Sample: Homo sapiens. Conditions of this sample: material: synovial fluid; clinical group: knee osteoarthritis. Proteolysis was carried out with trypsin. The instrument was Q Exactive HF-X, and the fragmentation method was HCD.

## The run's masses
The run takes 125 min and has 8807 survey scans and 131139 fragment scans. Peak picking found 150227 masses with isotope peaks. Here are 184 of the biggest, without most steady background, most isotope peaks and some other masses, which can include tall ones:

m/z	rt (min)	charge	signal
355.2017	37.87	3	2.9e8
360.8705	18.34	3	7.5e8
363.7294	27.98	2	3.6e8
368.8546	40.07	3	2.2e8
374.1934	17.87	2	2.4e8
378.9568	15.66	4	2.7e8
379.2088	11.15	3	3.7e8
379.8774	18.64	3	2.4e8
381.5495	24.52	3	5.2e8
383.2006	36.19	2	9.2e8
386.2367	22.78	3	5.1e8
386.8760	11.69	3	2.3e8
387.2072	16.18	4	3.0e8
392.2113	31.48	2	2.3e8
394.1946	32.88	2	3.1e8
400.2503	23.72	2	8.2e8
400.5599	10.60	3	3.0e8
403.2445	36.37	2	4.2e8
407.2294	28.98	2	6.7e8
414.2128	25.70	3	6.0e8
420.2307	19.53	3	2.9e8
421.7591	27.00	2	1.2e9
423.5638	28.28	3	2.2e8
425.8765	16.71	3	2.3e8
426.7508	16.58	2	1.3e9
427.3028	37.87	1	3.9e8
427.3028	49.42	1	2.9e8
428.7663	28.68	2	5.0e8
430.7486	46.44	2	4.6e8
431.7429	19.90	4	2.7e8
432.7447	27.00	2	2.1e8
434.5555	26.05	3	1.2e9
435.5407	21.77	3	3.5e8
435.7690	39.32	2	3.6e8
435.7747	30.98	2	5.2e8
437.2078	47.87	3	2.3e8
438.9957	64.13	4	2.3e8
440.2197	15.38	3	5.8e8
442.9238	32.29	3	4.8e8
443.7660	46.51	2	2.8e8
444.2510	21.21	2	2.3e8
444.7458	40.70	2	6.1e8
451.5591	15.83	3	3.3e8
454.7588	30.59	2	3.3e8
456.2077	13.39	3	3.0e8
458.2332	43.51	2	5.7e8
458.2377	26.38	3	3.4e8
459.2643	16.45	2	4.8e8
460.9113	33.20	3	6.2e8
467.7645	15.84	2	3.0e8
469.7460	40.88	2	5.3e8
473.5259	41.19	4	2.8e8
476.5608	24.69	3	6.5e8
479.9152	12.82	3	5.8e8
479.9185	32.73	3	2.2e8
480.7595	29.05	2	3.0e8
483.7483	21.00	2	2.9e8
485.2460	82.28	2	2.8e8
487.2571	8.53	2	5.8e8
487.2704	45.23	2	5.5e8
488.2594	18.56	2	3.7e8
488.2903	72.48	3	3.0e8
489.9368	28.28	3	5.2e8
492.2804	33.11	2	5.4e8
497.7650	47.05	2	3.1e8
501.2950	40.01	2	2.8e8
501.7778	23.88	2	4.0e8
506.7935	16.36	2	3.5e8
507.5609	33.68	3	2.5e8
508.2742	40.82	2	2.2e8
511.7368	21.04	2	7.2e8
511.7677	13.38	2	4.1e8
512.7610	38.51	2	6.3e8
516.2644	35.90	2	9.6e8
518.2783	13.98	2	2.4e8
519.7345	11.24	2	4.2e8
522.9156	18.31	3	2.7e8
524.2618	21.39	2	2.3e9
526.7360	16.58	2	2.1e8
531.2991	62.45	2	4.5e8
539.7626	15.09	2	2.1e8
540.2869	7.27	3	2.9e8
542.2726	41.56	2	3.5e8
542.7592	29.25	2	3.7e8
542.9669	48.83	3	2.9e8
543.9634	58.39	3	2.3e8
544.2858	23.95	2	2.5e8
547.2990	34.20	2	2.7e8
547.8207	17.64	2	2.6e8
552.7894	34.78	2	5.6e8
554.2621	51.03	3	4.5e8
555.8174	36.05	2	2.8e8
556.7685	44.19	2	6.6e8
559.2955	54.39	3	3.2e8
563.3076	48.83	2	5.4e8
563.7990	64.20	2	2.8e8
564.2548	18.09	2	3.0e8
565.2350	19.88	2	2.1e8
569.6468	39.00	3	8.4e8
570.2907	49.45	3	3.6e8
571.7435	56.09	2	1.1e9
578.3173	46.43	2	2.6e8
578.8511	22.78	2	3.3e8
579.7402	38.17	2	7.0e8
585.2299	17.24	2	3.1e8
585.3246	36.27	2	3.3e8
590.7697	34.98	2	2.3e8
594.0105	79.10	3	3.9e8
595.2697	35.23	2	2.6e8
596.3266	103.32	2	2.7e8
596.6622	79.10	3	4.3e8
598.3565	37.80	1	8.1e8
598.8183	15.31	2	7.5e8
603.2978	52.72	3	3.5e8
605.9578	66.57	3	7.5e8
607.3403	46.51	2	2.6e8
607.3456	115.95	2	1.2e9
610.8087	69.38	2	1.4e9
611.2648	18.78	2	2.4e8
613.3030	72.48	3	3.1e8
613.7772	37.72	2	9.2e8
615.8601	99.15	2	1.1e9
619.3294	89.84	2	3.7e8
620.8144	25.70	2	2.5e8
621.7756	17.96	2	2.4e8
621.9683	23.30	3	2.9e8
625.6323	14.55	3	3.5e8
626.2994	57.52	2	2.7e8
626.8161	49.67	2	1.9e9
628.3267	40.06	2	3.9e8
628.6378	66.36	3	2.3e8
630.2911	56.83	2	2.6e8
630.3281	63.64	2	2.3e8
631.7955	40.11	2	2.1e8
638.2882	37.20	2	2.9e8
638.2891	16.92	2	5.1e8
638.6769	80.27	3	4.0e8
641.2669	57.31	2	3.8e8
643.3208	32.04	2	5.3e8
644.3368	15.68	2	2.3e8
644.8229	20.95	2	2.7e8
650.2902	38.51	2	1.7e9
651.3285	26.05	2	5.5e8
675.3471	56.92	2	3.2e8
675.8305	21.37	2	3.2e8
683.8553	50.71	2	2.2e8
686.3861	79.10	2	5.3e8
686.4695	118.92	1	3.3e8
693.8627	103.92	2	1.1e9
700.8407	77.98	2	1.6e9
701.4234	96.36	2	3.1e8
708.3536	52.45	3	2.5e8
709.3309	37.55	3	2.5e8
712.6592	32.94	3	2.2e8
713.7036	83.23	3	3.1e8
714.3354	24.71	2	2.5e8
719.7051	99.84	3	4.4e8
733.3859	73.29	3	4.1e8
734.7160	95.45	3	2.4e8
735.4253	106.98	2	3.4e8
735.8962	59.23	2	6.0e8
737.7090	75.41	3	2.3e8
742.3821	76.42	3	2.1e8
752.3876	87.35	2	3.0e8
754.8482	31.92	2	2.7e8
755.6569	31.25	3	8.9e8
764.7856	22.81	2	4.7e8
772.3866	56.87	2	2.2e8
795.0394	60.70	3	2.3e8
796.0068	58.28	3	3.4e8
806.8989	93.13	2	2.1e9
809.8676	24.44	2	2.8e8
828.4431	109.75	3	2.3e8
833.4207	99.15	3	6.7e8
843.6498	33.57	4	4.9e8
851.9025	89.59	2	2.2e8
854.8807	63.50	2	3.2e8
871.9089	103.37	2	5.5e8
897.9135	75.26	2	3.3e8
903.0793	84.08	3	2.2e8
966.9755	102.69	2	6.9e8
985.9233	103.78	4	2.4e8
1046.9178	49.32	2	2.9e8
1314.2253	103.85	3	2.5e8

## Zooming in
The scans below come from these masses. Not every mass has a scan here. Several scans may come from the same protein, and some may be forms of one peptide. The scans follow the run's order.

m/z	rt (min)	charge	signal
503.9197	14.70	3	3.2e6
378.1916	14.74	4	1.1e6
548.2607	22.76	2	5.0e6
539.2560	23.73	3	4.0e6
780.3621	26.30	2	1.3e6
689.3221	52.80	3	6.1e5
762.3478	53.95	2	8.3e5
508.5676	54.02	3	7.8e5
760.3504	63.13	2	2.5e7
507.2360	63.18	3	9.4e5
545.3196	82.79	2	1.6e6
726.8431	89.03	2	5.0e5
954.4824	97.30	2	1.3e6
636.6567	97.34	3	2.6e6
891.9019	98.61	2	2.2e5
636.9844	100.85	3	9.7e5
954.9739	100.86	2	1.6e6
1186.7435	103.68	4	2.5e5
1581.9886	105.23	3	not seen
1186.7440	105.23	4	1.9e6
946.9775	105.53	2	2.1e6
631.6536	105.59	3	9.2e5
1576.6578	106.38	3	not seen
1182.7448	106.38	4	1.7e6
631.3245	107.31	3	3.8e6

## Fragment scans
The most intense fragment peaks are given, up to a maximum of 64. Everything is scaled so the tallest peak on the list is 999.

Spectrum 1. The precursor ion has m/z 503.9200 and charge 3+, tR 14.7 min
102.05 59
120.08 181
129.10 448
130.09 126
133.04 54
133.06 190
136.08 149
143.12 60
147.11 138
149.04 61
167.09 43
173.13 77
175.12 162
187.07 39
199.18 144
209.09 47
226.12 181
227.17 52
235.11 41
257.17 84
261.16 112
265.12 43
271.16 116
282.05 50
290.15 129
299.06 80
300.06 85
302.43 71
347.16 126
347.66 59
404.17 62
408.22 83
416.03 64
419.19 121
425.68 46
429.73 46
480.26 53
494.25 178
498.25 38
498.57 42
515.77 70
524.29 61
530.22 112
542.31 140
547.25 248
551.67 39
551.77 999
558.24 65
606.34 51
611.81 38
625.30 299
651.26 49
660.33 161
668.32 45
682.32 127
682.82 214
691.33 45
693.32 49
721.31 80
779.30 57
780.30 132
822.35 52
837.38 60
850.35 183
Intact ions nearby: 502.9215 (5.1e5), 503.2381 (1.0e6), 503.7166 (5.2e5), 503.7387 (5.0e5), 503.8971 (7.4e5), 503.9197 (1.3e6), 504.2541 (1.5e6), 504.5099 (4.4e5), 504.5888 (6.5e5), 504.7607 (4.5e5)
Marked peaks: b10++ = 551.77, y1-H2O = 129.10, b11++ = 625.30, y12-NH3++ = 682.82, imm(F) = 120.08, b2-H2O = 226.12, b9++ = 494.25, y1 = 147.11, b12++ = 682.32, y1-NH3 = 130.09, y2 = 261.16, y3 = 408.22, imm(E) = 102.05, y12++ = 691.33, precursor-NH3+++ = 498.25
Putative IDs:
  KDEISVDSLDFNK | 0.90
Protein: Serine/threonine-protein phosphatase 2A 55 kDa regulatory subunit B alpha isoform (PPP2R2A, P63151) (or a close relative)

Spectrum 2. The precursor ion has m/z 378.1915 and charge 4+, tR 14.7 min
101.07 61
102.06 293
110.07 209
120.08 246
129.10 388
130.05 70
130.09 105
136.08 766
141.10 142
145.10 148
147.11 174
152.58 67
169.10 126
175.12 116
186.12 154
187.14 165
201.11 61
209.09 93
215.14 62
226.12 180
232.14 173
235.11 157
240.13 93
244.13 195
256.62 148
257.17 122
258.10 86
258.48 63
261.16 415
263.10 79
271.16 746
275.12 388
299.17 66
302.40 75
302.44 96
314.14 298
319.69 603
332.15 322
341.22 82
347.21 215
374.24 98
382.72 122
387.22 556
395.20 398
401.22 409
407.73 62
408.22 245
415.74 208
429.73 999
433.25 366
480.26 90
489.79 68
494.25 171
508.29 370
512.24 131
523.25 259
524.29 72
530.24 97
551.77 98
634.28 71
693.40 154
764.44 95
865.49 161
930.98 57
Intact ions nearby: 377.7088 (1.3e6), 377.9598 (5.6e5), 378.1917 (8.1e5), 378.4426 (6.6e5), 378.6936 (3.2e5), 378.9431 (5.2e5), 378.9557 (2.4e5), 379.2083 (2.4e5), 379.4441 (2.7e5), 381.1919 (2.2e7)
The same neutral mass as scan 1, in a different charge state and at about the same time. Recurring here: that scan's b9++, b10++, y1, y2 and y3.
Marked peaks: y2 = 261.16, y1-H2O = 129.10, imm(E) = 102.06, y4 = 523.25, imm(F) = 120.08, y3 = 408.22, b2 = 244.13, b2-H2O = 226.12, y1 = 147.11, b9++ = 494.25, y1-NH3 = 130.09, b10++ = 551.77
Putative IDs:
  KDEISVDSLDFNK | 0.90
Protein: Serine/threonine-protein phosphatase 2A 55 kDa regulatory subunit B alpha isoform (PPP2R2A, P63151) (or a close relative)

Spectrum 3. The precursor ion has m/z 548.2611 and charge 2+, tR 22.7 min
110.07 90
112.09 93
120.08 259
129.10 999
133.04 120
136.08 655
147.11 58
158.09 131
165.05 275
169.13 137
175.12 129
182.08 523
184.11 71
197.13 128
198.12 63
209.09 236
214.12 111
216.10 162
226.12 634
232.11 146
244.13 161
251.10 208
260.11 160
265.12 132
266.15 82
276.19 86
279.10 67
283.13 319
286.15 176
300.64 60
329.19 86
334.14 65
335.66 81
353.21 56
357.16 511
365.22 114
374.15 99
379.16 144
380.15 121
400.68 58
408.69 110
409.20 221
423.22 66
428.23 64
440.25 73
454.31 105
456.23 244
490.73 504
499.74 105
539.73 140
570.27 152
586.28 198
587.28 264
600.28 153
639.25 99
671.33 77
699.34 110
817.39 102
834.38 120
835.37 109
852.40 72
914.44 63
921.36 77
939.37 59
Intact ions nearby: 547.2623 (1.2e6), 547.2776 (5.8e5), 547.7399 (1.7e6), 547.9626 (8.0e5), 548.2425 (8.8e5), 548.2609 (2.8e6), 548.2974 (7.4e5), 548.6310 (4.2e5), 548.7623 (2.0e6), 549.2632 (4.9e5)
Marked peaks: imm(Y) = 136.08, b2-H2O = 226.12, y1 = 182.08, internal PVC[+57.0215] = 357.16, y2 = 283.13, internal PVC[+57.0215]V = 456.23, b2 = 244.13, b5 = 600.28, internal PVC[+57.0215]VN = 570.27, y3-H2O = 379.16, y2-H2O = 265.12, y3-NH3 = 380.15, y7-H2O = 834.38, imm(C(cam)) = 133.04, b6 = 699.34, y7-NH3 = 835.37, internal C[+57.0215]VN = 374.15, y5-NH3 = 639.25, b4 = 440.25, y7 = 852.40, b4-NH3 = 423.22, b8 = 914.44, b5++ = 300.64
Putative IDs:
  DKPVC[+57.0215]VNTY | 0.99
Protein: Cartilage acidic protein 1 (CRTAC1, Q9NQ79)

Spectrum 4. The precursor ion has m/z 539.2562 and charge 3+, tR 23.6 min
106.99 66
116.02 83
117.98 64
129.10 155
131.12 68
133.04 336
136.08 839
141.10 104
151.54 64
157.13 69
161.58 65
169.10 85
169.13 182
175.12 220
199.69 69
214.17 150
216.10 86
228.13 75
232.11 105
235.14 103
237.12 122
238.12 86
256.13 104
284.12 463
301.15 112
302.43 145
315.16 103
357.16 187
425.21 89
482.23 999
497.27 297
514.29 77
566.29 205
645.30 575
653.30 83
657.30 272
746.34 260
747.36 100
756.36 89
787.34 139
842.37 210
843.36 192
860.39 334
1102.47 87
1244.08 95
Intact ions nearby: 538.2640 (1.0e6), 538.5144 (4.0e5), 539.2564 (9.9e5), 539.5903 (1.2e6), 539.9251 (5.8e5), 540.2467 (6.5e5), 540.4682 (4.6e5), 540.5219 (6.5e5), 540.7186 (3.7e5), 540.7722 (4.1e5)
Marked peaks: y4 = 482.23, imm(Y) = 136.08, y5 = 645.30, b2-NH3 = 284.12, imm(C(cam)) = 133.04, y7 = 860.39, b4 = 497.27, b5 = 657.30, y6 = 746.34, y1 = 175.12, y7-H2O = 842.37, y7-NH3 = 843.36, internal PVC[+57.0215] = 357.16, b2 = 301.15, y3 = 425.21, b6 = 756.36, y9-NH3 = 1102.47, internal NT = 216.10
Putative IDs:
  DK[+57.0215]PVC[+57.0215]VNTYGSYR | 0.45
  [+57.0215]-DKPVC[+57.0215]VNTYGSYR | 0.25
Protein: Cartilage acidic protein 1 (CRTAC1, Q9NQ79), if the peptide is right

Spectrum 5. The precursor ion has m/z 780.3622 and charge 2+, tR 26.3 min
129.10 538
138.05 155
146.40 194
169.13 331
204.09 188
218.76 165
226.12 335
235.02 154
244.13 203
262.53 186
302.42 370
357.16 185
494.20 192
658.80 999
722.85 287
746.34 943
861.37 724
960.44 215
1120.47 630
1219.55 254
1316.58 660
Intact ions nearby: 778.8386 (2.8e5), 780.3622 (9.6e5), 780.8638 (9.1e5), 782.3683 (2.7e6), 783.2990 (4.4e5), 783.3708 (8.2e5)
Marked peaks: y11++ = 658.80, y6 = 746.34, y7 = 861.37, y11 = 1316.58, y9 = 1120.47, b2-H2O = 226.12, y12++ = 722.85, y10 = 1219.55, y8 = 960.44, b2 = 244.13, internal PVC[+57.0215] = 357.16
Putative IDs:
  DKPVC[+57.0215]VN[+0.9840]TYGSYR | 0.99
Protein: Cartilage acidic protein 1 (CRTAC1, Q9NQ79)

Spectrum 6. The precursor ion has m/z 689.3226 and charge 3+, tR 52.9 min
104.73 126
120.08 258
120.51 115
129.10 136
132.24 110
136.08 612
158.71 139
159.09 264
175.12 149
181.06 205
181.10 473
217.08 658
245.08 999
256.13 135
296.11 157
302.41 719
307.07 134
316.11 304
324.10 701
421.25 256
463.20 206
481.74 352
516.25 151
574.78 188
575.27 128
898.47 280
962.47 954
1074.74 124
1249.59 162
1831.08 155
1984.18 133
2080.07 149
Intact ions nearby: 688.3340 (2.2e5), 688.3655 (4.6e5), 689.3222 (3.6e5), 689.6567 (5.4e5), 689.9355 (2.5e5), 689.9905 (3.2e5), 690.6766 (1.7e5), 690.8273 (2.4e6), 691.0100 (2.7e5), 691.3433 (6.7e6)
Marked peaks: b2 = 245.08, y8 = 962.47, a2 = 217.08, y8++ = 481.74, b3 = 316.11, y8-CH4SO = 898.47, imm(W) = 159.09, y9++ = 574.78, y10 = 1249.59, y1 = 175.12
Putative IDs:
  DEASSVEVTWPDGK[+57.0215]M[+15.9949]VSR | 0.35
Protein: Cartilage acidic protein 1 (CRTAC1, Q9NQ79), if the peptide is right

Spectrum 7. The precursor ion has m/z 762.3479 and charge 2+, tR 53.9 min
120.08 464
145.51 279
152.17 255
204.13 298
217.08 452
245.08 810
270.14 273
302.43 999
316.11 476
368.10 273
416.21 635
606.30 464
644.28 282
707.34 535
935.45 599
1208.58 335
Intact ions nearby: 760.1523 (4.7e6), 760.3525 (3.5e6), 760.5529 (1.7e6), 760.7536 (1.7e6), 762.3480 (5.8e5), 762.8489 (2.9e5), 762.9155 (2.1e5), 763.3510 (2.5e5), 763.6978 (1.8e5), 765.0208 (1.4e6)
Marked peaks: b2 = 245.08, y4 = 416.21, y8 = 935.45, y6 = 707.34, b3 = 316.11, y5 = 606.30, a2 = 217.08, y11 = 1208.58, y2 = 204.13
Putative IDs:
  DEASSVEVTW[+3.9949]PDGK | 0.90
Protein: Cartilage acidic protein 1 (CRTAC1, Q9NQ79)

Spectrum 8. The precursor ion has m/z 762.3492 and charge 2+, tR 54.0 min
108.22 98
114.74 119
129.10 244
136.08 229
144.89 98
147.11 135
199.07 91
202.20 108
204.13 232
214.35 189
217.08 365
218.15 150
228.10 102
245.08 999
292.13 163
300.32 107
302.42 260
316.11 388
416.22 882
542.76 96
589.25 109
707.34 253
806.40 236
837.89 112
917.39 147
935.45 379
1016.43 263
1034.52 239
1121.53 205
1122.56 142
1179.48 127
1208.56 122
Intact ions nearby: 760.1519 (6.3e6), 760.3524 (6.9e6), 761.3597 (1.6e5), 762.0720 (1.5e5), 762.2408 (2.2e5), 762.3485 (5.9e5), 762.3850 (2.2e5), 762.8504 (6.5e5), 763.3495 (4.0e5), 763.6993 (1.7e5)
Same precursor as scan 7 and at about the same time. Recurring here: scan 7's b2, b3, y2, y4, y6 and y8.
Marked peaks: b2 = 245.08, y4 = 416.22, b3 = 316.11, y8 = 935.45, a2 = 217.08, y6 = 707.34, y1-H2O = 129.10, y9 = 1034.52, y7 = 806.40, y2 = 204.13, internal TW[+3.9949] = 292.13, y1 = 147.11
Putative IDs:
  DEASSVEVTW[+3.9949]PDGK | 0.90
Protein: Cartilage acidic protein 1 (CRTAC1, Q9NQ79)

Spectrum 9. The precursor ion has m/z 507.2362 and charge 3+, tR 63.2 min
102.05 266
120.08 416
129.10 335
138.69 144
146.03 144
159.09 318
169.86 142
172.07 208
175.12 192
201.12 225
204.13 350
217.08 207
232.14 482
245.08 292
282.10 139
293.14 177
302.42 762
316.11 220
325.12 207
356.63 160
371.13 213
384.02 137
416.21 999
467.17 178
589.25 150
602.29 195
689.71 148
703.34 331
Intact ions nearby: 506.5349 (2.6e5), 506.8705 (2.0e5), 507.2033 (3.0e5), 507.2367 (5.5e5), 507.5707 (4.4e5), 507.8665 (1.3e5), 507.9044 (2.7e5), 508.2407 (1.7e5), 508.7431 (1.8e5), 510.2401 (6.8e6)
Compared with scan 7, the neutral mass is about 3.99 Da lighter. Recurring here: scan 7's b2, b3, y2 and y4. Moved by the same mass: scan 7's y5 to 602.29, y6 to 703.34.
Marked peaks: y4 = 416.21, y2 = 204.13, y1-H2O = 129.10, y6 = 703.34, imm(W) = 159.09, b2 = 245.08, imm(E) = 102.05, internal VT = 201.12, b3 = 316.11, a2 = 217.08, y5 = 602.29, y5-NH3++ = 293.14
Putative IDs:
  DEASSVEVTWPDGK | 0.99
Protein: Cartilage acidic protein 1 (CRTAC1, Q9NQ79)

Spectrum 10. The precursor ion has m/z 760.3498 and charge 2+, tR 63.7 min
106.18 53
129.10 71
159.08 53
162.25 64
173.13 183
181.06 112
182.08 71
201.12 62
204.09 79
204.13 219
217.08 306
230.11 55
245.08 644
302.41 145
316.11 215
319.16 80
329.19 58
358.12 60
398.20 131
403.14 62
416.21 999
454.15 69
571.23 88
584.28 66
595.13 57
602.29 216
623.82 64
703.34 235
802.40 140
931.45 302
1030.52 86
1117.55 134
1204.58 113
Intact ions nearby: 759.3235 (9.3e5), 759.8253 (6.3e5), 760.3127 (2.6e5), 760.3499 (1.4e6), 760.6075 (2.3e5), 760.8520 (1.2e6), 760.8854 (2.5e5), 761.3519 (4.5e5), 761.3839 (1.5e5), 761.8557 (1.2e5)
Same neutral mass as scan 9, at another charge. Shared peaks include that scan's b2, b3, y2, y4, y5 and y6.
Marked peaks: y4 = 416.21, b2 = 245.08, a2 = 217.08, y8 = 931.45, y6 = 703.34, y2 = 204.13, y5 = 602.29, b3 = 316.11, internal VT-CO = 173.13, y7 = 802.40, y10 = 1117.55, y4-H2O = 398.20, y11 = 1204.58, b6-H2O = 571.23, y9 = 1030.52, y3 = 319.16, y1-H2O = 129.10, y5-H2O = 584.28, internal VT = 201.12, b4 = 403.14, internal AS = 159.08
Putative IDs:
  DEASSVEVTWPDGK | 0.99
Protein: Cartilage acidic protein 1 (CRTAC1, Q9NQ79)

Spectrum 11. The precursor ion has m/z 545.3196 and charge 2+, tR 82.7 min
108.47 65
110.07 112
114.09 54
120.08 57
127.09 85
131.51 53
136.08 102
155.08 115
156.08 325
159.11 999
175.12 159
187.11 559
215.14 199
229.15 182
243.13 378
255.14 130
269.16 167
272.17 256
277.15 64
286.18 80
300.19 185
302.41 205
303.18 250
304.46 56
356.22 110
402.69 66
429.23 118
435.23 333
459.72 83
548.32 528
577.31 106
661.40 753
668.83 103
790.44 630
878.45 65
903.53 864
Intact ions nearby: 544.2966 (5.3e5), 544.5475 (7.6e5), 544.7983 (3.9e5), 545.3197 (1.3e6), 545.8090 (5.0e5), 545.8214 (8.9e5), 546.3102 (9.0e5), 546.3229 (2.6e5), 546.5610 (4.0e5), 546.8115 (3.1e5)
Marked peaks: a2 = 159.11, y7 = 903.53, y5 = 661.40, y6 = 790.44, b2 = 187.11, y4 = 548.32, internal LE = 243.13, y3 = 435.23, y2 = 272.17, internal LE-CO = 215.14, b3 = 300.19, y1 = 175.12, y2-NH3 = 255.14, b4 = 429.23, imm(Y) = 136.08
Putative IDs:
  SVLEILYPR | 0.99
Protein: Cartilage acidic protein 1 (CRTAC1, Q9NQ79)

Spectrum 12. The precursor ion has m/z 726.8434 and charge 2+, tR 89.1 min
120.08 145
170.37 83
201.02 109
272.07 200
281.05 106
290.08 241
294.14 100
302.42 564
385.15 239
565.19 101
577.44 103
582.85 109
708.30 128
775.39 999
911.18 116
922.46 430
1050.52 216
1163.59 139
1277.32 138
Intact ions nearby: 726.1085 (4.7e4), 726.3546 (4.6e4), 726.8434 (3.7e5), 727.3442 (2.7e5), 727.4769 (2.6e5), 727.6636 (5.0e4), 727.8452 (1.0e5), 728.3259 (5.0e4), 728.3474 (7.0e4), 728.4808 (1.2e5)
Marked peaks: y6 = 775.39, y7 = 922.46, b2 = 290.08, b3-H2O = 385.15, y8 = 1050.52, b2-H2O = 272.07, imm(F) = 120.08, y9 = 1163.59
Putative IDs:
  EC[+57.0215]IQFPFVC[+57.0215]PR | 0.90
Protein: Cartilage acidic protein 1 (CRTAC1, Q9NQ79)

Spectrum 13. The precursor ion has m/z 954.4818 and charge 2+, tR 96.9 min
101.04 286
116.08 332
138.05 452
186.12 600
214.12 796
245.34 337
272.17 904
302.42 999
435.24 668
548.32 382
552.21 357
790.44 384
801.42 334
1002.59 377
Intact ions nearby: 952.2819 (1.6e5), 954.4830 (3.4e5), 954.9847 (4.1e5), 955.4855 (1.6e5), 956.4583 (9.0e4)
Compared with scan 11, this peptide measures about 818.32 Da heavier. Shared peaks include that scan's y2, y3, y4 and y6.
Marked peaks: y2 = 272.17, b2 = 214.12, y3 = 435.24, a2 = 186.12, y6 = 790.44, y4 = 548.32, y8 = 1002.59
Putative IDs:
  NVASGEM[+15.9949]NSVLEILYPR | 0.90
Protein: Cartilage acidic protein 1 (CRTAC1, Q9NQ79)

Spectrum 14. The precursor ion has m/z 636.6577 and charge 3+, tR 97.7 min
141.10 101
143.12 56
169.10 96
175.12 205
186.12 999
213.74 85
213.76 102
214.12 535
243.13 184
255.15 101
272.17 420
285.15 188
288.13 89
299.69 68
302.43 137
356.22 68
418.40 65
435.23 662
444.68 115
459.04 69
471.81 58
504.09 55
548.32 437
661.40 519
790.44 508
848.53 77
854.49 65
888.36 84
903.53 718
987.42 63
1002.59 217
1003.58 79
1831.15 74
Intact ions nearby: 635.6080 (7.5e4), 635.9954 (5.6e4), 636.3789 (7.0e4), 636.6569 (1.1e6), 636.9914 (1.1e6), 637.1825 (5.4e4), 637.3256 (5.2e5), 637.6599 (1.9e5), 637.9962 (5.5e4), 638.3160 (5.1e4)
Same neutral mass as scan 13, at another charge. Recurring here: scan 13's b2, y2, y3, y4, y6 and y8.
Marked peaks: a2 = 186.12, y7 = 903.53, y3 = 435.23, b2 = 214.12, y5 = 661.40, y6 = 790.44, y4 = 548.32, y2 = 272.17, y8 = 1002.59, y1 = 175.12, b3 = 285.15, internal LE = 243.13, y2-NH3 = 255.15, b9-H2O = 888.36, internal LEI = 356.22, b10-H2O = 987.42
Putative IDs:
  NVASGEM[+15.9949]NSVLEILYPR | 0.99
Protein: Cartilage acidic protein 1 (CRTAC1, Q9NQ79)

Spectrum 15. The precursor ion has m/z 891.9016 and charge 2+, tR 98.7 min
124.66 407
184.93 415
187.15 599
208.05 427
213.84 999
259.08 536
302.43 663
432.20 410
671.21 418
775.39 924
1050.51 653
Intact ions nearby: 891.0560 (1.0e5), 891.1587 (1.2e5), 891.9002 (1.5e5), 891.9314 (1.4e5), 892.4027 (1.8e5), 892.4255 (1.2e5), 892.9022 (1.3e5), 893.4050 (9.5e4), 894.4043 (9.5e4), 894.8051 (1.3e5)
Marked peaks: y6 = 775.39, y8 = 1050.51, y3 = 432.20
Putative IDs:
  DTNEC[+57.0215]IQFPFVC[+57.0215]PR | 0.60
Protein: Cartilage acidic protein 1 (CRTAC1, Q9NQ79), if the peptide is right

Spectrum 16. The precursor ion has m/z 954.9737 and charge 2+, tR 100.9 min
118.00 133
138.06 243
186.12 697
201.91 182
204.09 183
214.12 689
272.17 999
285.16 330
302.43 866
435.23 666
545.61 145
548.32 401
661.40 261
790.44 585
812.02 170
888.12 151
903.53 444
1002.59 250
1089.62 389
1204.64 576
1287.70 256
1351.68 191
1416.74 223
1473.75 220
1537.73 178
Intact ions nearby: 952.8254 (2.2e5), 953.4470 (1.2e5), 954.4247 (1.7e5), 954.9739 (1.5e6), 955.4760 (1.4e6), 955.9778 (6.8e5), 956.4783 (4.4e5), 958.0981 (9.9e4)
Compared with scan 14, the neutral mass is about 0.98 Da heavier. Shared peaks include that scan's b3, y2, y3, y4, y5, y6, y7 and y8.
Marked peaks: y2 = 272.17, a2 = 186.12, b2 = 214.12, y3 = 435.23, y6 = 790.44, y10 = 1204.64, y7 = 903.53, y4 = 548.32, y9 = 1089.62, b3 = 285.16, y5 = 661.40, y8 = 1002.59, y12-CH4SO = 1416.74, y13-CH4SO = 1473.75, y11 = 1351.68, y13 = 1537.73
Putative IDs:
  NVASGEM[+15.9949]N[+0.9840]SVLEILYPR | 0.99
Protein: Cartilage acidic protein 1 (CRTAC1, Q9NQ79)

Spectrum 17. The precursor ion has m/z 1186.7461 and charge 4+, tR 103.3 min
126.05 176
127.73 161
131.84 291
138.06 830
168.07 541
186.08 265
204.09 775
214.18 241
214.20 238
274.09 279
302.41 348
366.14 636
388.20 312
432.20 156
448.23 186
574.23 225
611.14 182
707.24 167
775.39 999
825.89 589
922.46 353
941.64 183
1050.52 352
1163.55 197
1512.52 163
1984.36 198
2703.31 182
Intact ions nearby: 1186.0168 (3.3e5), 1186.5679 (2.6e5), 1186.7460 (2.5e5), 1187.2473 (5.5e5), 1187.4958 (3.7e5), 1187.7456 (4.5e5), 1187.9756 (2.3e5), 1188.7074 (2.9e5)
Marked peaks: y6 = 775.39, y7 = 922.46, y8 = 1050.52, y6++ = 388.20, b5 = 574.23, y3 = 432.20
Putative IDs:
  DEDTLQDPAPLEC[+57.0215]GQGFSQQENGHC[+57.0215]M[+15.9949]DTNEC[+57.0215]IQFPFVC[+57.0215]PR at M+1 | 0.45
  DEDTLQDPAPLEC[+57.0215]GQGFSQQEN[+0.9840]GHC[+57.0215]M[+15.9949]DTNEC[+57.0215]IQFPFVC[+57.0215]PR | 0.05
Protein: Cartilage acidic protein 1 (CRTAC1, Q9NQ79), if the peptide is right

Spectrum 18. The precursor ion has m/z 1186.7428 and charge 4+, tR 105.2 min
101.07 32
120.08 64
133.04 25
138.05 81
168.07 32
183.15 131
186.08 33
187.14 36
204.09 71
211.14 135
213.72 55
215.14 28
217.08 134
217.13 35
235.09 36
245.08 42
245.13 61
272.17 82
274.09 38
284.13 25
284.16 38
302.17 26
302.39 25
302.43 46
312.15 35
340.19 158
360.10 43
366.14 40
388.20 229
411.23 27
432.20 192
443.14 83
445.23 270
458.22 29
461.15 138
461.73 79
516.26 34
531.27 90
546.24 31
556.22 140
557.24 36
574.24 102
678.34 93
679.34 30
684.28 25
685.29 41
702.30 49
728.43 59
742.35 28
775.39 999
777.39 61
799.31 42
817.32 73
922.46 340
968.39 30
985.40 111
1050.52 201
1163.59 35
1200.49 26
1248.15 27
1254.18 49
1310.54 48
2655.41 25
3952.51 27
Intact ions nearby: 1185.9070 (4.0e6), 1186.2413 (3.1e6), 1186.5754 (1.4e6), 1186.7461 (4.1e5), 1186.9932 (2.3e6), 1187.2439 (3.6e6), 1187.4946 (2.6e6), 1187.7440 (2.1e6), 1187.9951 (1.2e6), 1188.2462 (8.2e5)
Against scan 12, the neutral mass is about 3291.27 Da heavier. Shared peaks include scan 12's y6, y7, y8 and y9.
Marked peaks: y6 = 775.39, y7 = 922.46, y6++ = 388.20, y8 = 1050.52, y3 = 432.20, internal PLE = 340.19, b5-H2O = 556.22, b4 = 461.15, internal PL = 211.14, a2 = 217.08, internal PL-CO = 183.15, b9 = 985.40, b5 = 574.24, y5 = 678.34, y4 = 531.27, b4-H2O = 443.14, y2 = 272.17, y7++ = 461.73, b7 = 817.32, imm(F) = 120.08, internal FP = 245.13, b6 = 702.30, b3 = 360.10, b7-H2O = 799.31, b2 = 245.08, internal PLEC[+57.0215]GQ = 685.29, internal PLEC[+57.0215]G = 557.24, internal TL-CO = 187.14, y9 = 1163.59, internal FP-CO = 217.13, imm(Q) = 101.07, a5 = 546.24, b9-NH3 = 968.39, internal DTLQ = 458.22, internal TL = 215.14, internal APLE = 411.23, b34-NH3 = 3952.51, b6-H2O = 684.28, imm(C(cam)) = 133.04
Putative IDs:
  DEDTLQDPAPLEC[+57.0215]GQGFSQQEN[+0.9840]GHC[+57.0215]M[+15.9949]DTNEC[+57.0215]IQFPFVC[+57.0215]PR | 0.65
  DEDTLQDPAPLEC[+57.0215]GQGFSQQENGHC[+57.0215]M[+15.9949]DTN[+0.9840]EC[+57.0215]IQFPFVC[+57.0215]PR | 0.15
Protein: Cartilage acidic protein 1 (CRTAC1, Q9NQ79), if the peptide is right

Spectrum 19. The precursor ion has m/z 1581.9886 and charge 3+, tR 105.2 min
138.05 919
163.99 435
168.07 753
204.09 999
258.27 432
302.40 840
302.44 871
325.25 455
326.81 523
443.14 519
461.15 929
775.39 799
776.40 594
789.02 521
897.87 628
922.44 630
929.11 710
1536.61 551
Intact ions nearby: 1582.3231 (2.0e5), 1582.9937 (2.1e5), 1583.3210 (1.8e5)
Marked peaks: b4 = 461.15, y6 = 775.39, y7 = 922.44, b4-H2O = 443.14
Putative IDs:
  DEDTLQDPAPLEC[+57.0215]GQGFSQQEN[+0.9840]GHC[+57.0215]M[+15.9949]DTNEC[+57.0215]IQFPFVC[+57.0215]PR | 0.35
  DEDTLQDPAPLEC[+57.0215]GQGFSQQENGHC[+57.0215]M[+15.9949]DTN[+0.9840]EC[+57.0215]IQFPFVC[+57.0215]PR | 0.10
Protein: Cartilage acidic protein 1 (CRTAC1, Q9NQ79), if the peptide is right

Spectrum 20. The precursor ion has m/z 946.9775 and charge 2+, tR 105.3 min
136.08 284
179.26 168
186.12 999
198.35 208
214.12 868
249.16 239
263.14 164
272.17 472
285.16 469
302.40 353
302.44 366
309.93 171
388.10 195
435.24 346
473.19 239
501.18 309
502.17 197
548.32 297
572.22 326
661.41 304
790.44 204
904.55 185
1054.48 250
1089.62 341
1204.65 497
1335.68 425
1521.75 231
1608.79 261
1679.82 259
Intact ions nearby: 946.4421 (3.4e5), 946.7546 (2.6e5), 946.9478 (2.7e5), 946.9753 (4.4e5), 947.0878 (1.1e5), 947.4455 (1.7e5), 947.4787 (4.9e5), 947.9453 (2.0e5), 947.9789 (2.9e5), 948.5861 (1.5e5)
Compared with scan 16, the neutral mass is about 15.99 Da lighter. Shared peaks include scan 16's b3, y2, y3, y4, y5, y6, y9 and y10. Shifted by that mass: that scan's y11 to 1335.68, y13 to 1521.75.
Marked peaks: a2 = 186.12, b2 = 214.12, y10 = 1204.65, y2 = 272.17, b3 = 285.16, y11 = 1335.68, y3 = 435.24, y9 = 1089.62, y5 = 661.41, y4 = 548.32, imm(Y) = 136.08, y14 = 1608.79, y15 = 1679.82, y13 = 1521.75, y6 = 790.44
Putative IDs:
  NVASGEMN[+0.9840]SVLEILYPR | 0.99
Protein: Cartilage acidic protein 1 (CRTAC1, Q9NQ79)

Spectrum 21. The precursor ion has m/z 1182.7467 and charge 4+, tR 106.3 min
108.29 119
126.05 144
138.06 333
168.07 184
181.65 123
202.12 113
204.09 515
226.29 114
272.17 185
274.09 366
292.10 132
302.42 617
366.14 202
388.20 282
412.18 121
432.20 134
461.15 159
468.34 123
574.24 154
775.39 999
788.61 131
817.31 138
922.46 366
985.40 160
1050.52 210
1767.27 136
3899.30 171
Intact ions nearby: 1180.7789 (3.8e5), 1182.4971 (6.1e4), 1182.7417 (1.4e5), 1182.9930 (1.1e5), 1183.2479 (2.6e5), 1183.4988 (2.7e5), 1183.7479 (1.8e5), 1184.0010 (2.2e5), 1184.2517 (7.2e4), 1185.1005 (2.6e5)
Marked peaks: y6 = 775.39, y7 = 922.46, y6++ = 388.20, y8 = 1050.52, y2 = 272.17, b9 = 985.40, b4 = 461.15, b5 = 574.24, b7 = 817.31, y3 = 432.20, internal QDPA = 412.18
Putative IDs:
  DEDTLQDPAPLEC[+57.0215]GQGFSQQENGHC[+57.0215]MDTNEC[+57.0215]IQFPFVC[+57.0215]PR at M+1 | 0.35
  DEDTLQDPAPLEC[+57.0215]GQGFSQQEN[+0.9840]GHC[+57.0215]MDTNEC[+57.0215]IQFPFVC[+57.0215]PR | 0.15
Protein: Cartilage acidic protein 1 (CRTAC1, Q9NQ79), if the peptide is right

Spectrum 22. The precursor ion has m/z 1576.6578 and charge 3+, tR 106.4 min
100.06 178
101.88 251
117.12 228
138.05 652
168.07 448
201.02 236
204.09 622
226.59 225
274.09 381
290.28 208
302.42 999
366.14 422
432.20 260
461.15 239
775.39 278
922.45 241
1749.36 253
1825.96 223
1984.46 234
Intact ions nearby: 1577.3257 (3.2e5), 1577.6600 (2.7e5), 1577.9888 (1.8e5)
Marked peaks: y6 = 775.39, y3 = 432.20, y7 = 922.45, b4 = 461.15
Putative IDs:
  DEDTLQDPAPLEC[+57.0215]GQGFSQQEN[+0.9840]GHC[+57.0215]MDTNEC[+57.0215]IQFPFVC[+57.0215]PR | 0.35
  DEDTLQDPAPLEC[+57.0215]GQGFSQQENGHC[+57.0215]MDTN[+0.9840]EC[+57.0215]IQFPFVC[+57.0215]PR | 0.10
Protein: Cartilage acidic protein 1 (CRTAC1, Q9NQ79), if the peptide is right

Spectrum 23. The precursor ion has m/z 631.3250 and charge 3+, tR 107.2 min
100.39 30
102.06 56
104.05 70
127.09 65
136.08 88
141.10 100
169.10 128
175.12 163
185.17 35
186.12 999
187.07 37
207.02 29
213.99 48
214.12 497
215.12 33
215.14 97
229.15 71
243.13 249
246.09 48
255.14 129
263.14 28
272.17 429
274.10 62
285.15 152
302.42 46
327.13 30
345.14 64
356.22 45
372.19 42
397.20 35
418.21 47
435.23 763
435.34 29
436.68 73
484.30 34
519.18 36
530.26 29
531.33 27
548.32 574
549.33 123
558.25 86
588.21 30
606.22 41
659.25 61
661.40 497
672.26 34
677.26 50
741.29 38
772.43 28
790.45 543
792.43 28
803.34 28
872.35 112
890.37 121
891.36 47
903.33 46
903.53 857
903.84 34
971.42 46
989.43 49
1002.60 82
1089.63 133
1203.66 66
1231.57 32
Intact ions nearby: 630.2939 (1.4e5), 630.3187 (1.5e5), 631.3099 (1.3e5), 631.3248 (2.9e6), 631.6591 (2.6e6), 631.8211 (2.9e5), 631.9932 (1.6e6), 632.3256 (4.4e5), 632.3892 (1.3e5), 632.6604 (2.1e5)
Against scan 20, the neutral mass is about 0.99 Da lighter. Shared peaks include that scan's b2, b3, y2, y3, y4, y5, y6 and y9. Shifted by that mass: scan 20's y10 to 1203.66.
Marked peaks: a2 = 186.12, y7 = 903.53, y3 = 435.23, y4 = 548.32, y6 = 790.45, y5 = 661.40, b2 = 214.12, y2 = 272.17, internal LE = 243.13, y1 = 175.12, b3 = 285.15, y9 = 1089.63, y2-NH3 = 255.14, b9 = 890.37, b9-H2O = 872.35, internal LE-CO = 215.14, imm(Y) = 136.08, b6 = 558.25, y8 = 1002.60, imm(M) = 104.05, y10 = 1203.66, internal ASGE = 345.14, internal SGE = 274.10, imm(E) = 102.06, b10 = 989.43, internal MN = 246.09, y3-NH3 = 418.21, b10-H2O = 971.42, internal LEI = 356.22, b4 = 372.19, internal GE = 187.07, b7-NH3 = 672.26, b12 = 1231.57, a6 = 530.26, b8 = 803.34, y6-H2O = 772.43
Putative IDs:
  NVASGEMNSVLEILYPR | 0.99
Protein: Cartilage acidic protein 1 (CRTAC1, Q9NQ79)

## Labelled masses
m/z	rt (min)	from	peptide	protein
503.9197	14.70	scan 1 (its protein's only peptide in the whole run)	KDEISVDSLDFNK	PPP2R2A (or a close relative) (rests on one peptide)
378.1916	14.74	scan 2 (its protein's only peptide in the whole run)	KDEISVDSLDFNK	PPP2R2A (or a close relative) (rests on one peptide)
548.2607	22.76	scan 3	DKPVC[+57.0215]VNTY	CRTAC1
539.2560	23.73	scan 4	DK[+57.0215]PVC[+57.0215]VNTYGSYR (only a guess)	CRTAC1, if the peptide is right
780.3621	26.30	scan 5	DKPVC[+57.0215]VN[+0.9840]TYGSYR	CRTAC1
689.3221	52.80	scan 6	DEASSVEVTWPDGK[+57.0215]M[+15.9949]VSR (only a guess)	CRTAC1, if the peptide is right
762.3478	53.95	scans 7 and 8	DEASSVEVTW[+3.9949]PDGK	CRTAC1
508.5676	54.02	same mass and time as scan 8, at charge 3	DEASSVEVTW[+3.9949]PDGK	CRTAC1
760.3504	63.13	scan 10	DEASSVEVTWPDGK	CRTAC1
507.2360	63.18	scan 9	DEASSVEVTWPDGK	CRTAC1
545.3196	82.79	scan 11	SVLEILYPR	CRTAC1
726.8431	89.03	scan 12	EC[+57.0215]IQFPFVC[+57.0215]PR	CRTAC1
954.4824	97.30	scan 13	NVASGEM[+15.9949]NSVLEILYPR	CRTAC1
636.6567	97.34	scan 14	NVASGEM[+15.9949]NSVLEILYPR	CRTAC1
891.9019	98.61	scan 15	DTNEC[+57.0215]IQFPFVC[+57.0215]PR (uncertain)	CRTAC1, if the peptide is right
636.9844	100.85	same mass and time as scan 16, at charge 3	NVASGEM[+15.9949]N[+0.9840]SVLEILYPR	CRTAC1
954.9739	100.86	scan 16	NVASGEM[+15.9949]N[+0.9840]SVLEILYPR	CRTAC1
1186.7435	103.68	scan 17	DEDTLQDPAPLEC[+57.0215]GQGFSQQENGHC[+57.0215]M[+15.9949]DTNEC[+57.0215]IQFPFVC[+57.0215]PR at M+1 (only a guess)	CRTAC1, if the peptide is right
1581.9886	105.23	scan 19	DEDTLQDPAPLEC[+57.0215]GQGFSQQEN[+0.9840]GHC[+57.0215]M[+15.9949]DTNEC[+57.0215]IQFPFVC[+57.0215]PR (only a guess)	CRTAC1, if the peptide is right
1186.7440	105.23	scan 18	DEDTLQDPAPLEC[+57.0215]GQGFSQQEN[+0.9840]GHC[+57.0215]M[+15.9949]DTNEC[+57.0215]IQFPFVC[+57.0215]PR (uncertain)	CRTAC1, if the peptide is right
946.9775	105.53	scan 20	NVASGEMN[+0.9840]SVLEILYPR	CRTAC1
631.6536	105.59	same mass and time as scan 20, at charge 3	NVASGEMN[+0.9840]SVLEILYPR	CRTAC1
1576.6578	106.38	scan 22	DEDTLQDPAPLEC[+57.0215]GQGFSQQEN[+0.9840]GHC[+57.0215]MDTNEC[+57.0215]IQFPFVC[+57.0215]PR (only a guess)	CRTAC1, if the peptide is right
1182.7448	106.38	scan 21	DEDTLQDPAPLEC[+57.0215]GQGFSQQENGHC[+57.0215]MDTNEC[+57.0215]IQFPFVC[+57.0215]PR at M+1 (only a guess)	CRTAC1, if the peptide is right
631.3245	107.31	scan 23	NVASGEMNSVLEILYPR	CRTAC1

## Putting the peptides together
- Scans 3, 5, 7, 8, 9, 10, 11, 12, 13, 14, 16, 20 and 23: 6 peptides of Cartilage acidic protein 1 (CRTAC1, Q9NQ79). These scans cover residues 498-511, 516-532 and 562-585 of its 661 residues. Scans 4, 6, 15, 17, 18, 19, 21 and 22 may belong here too.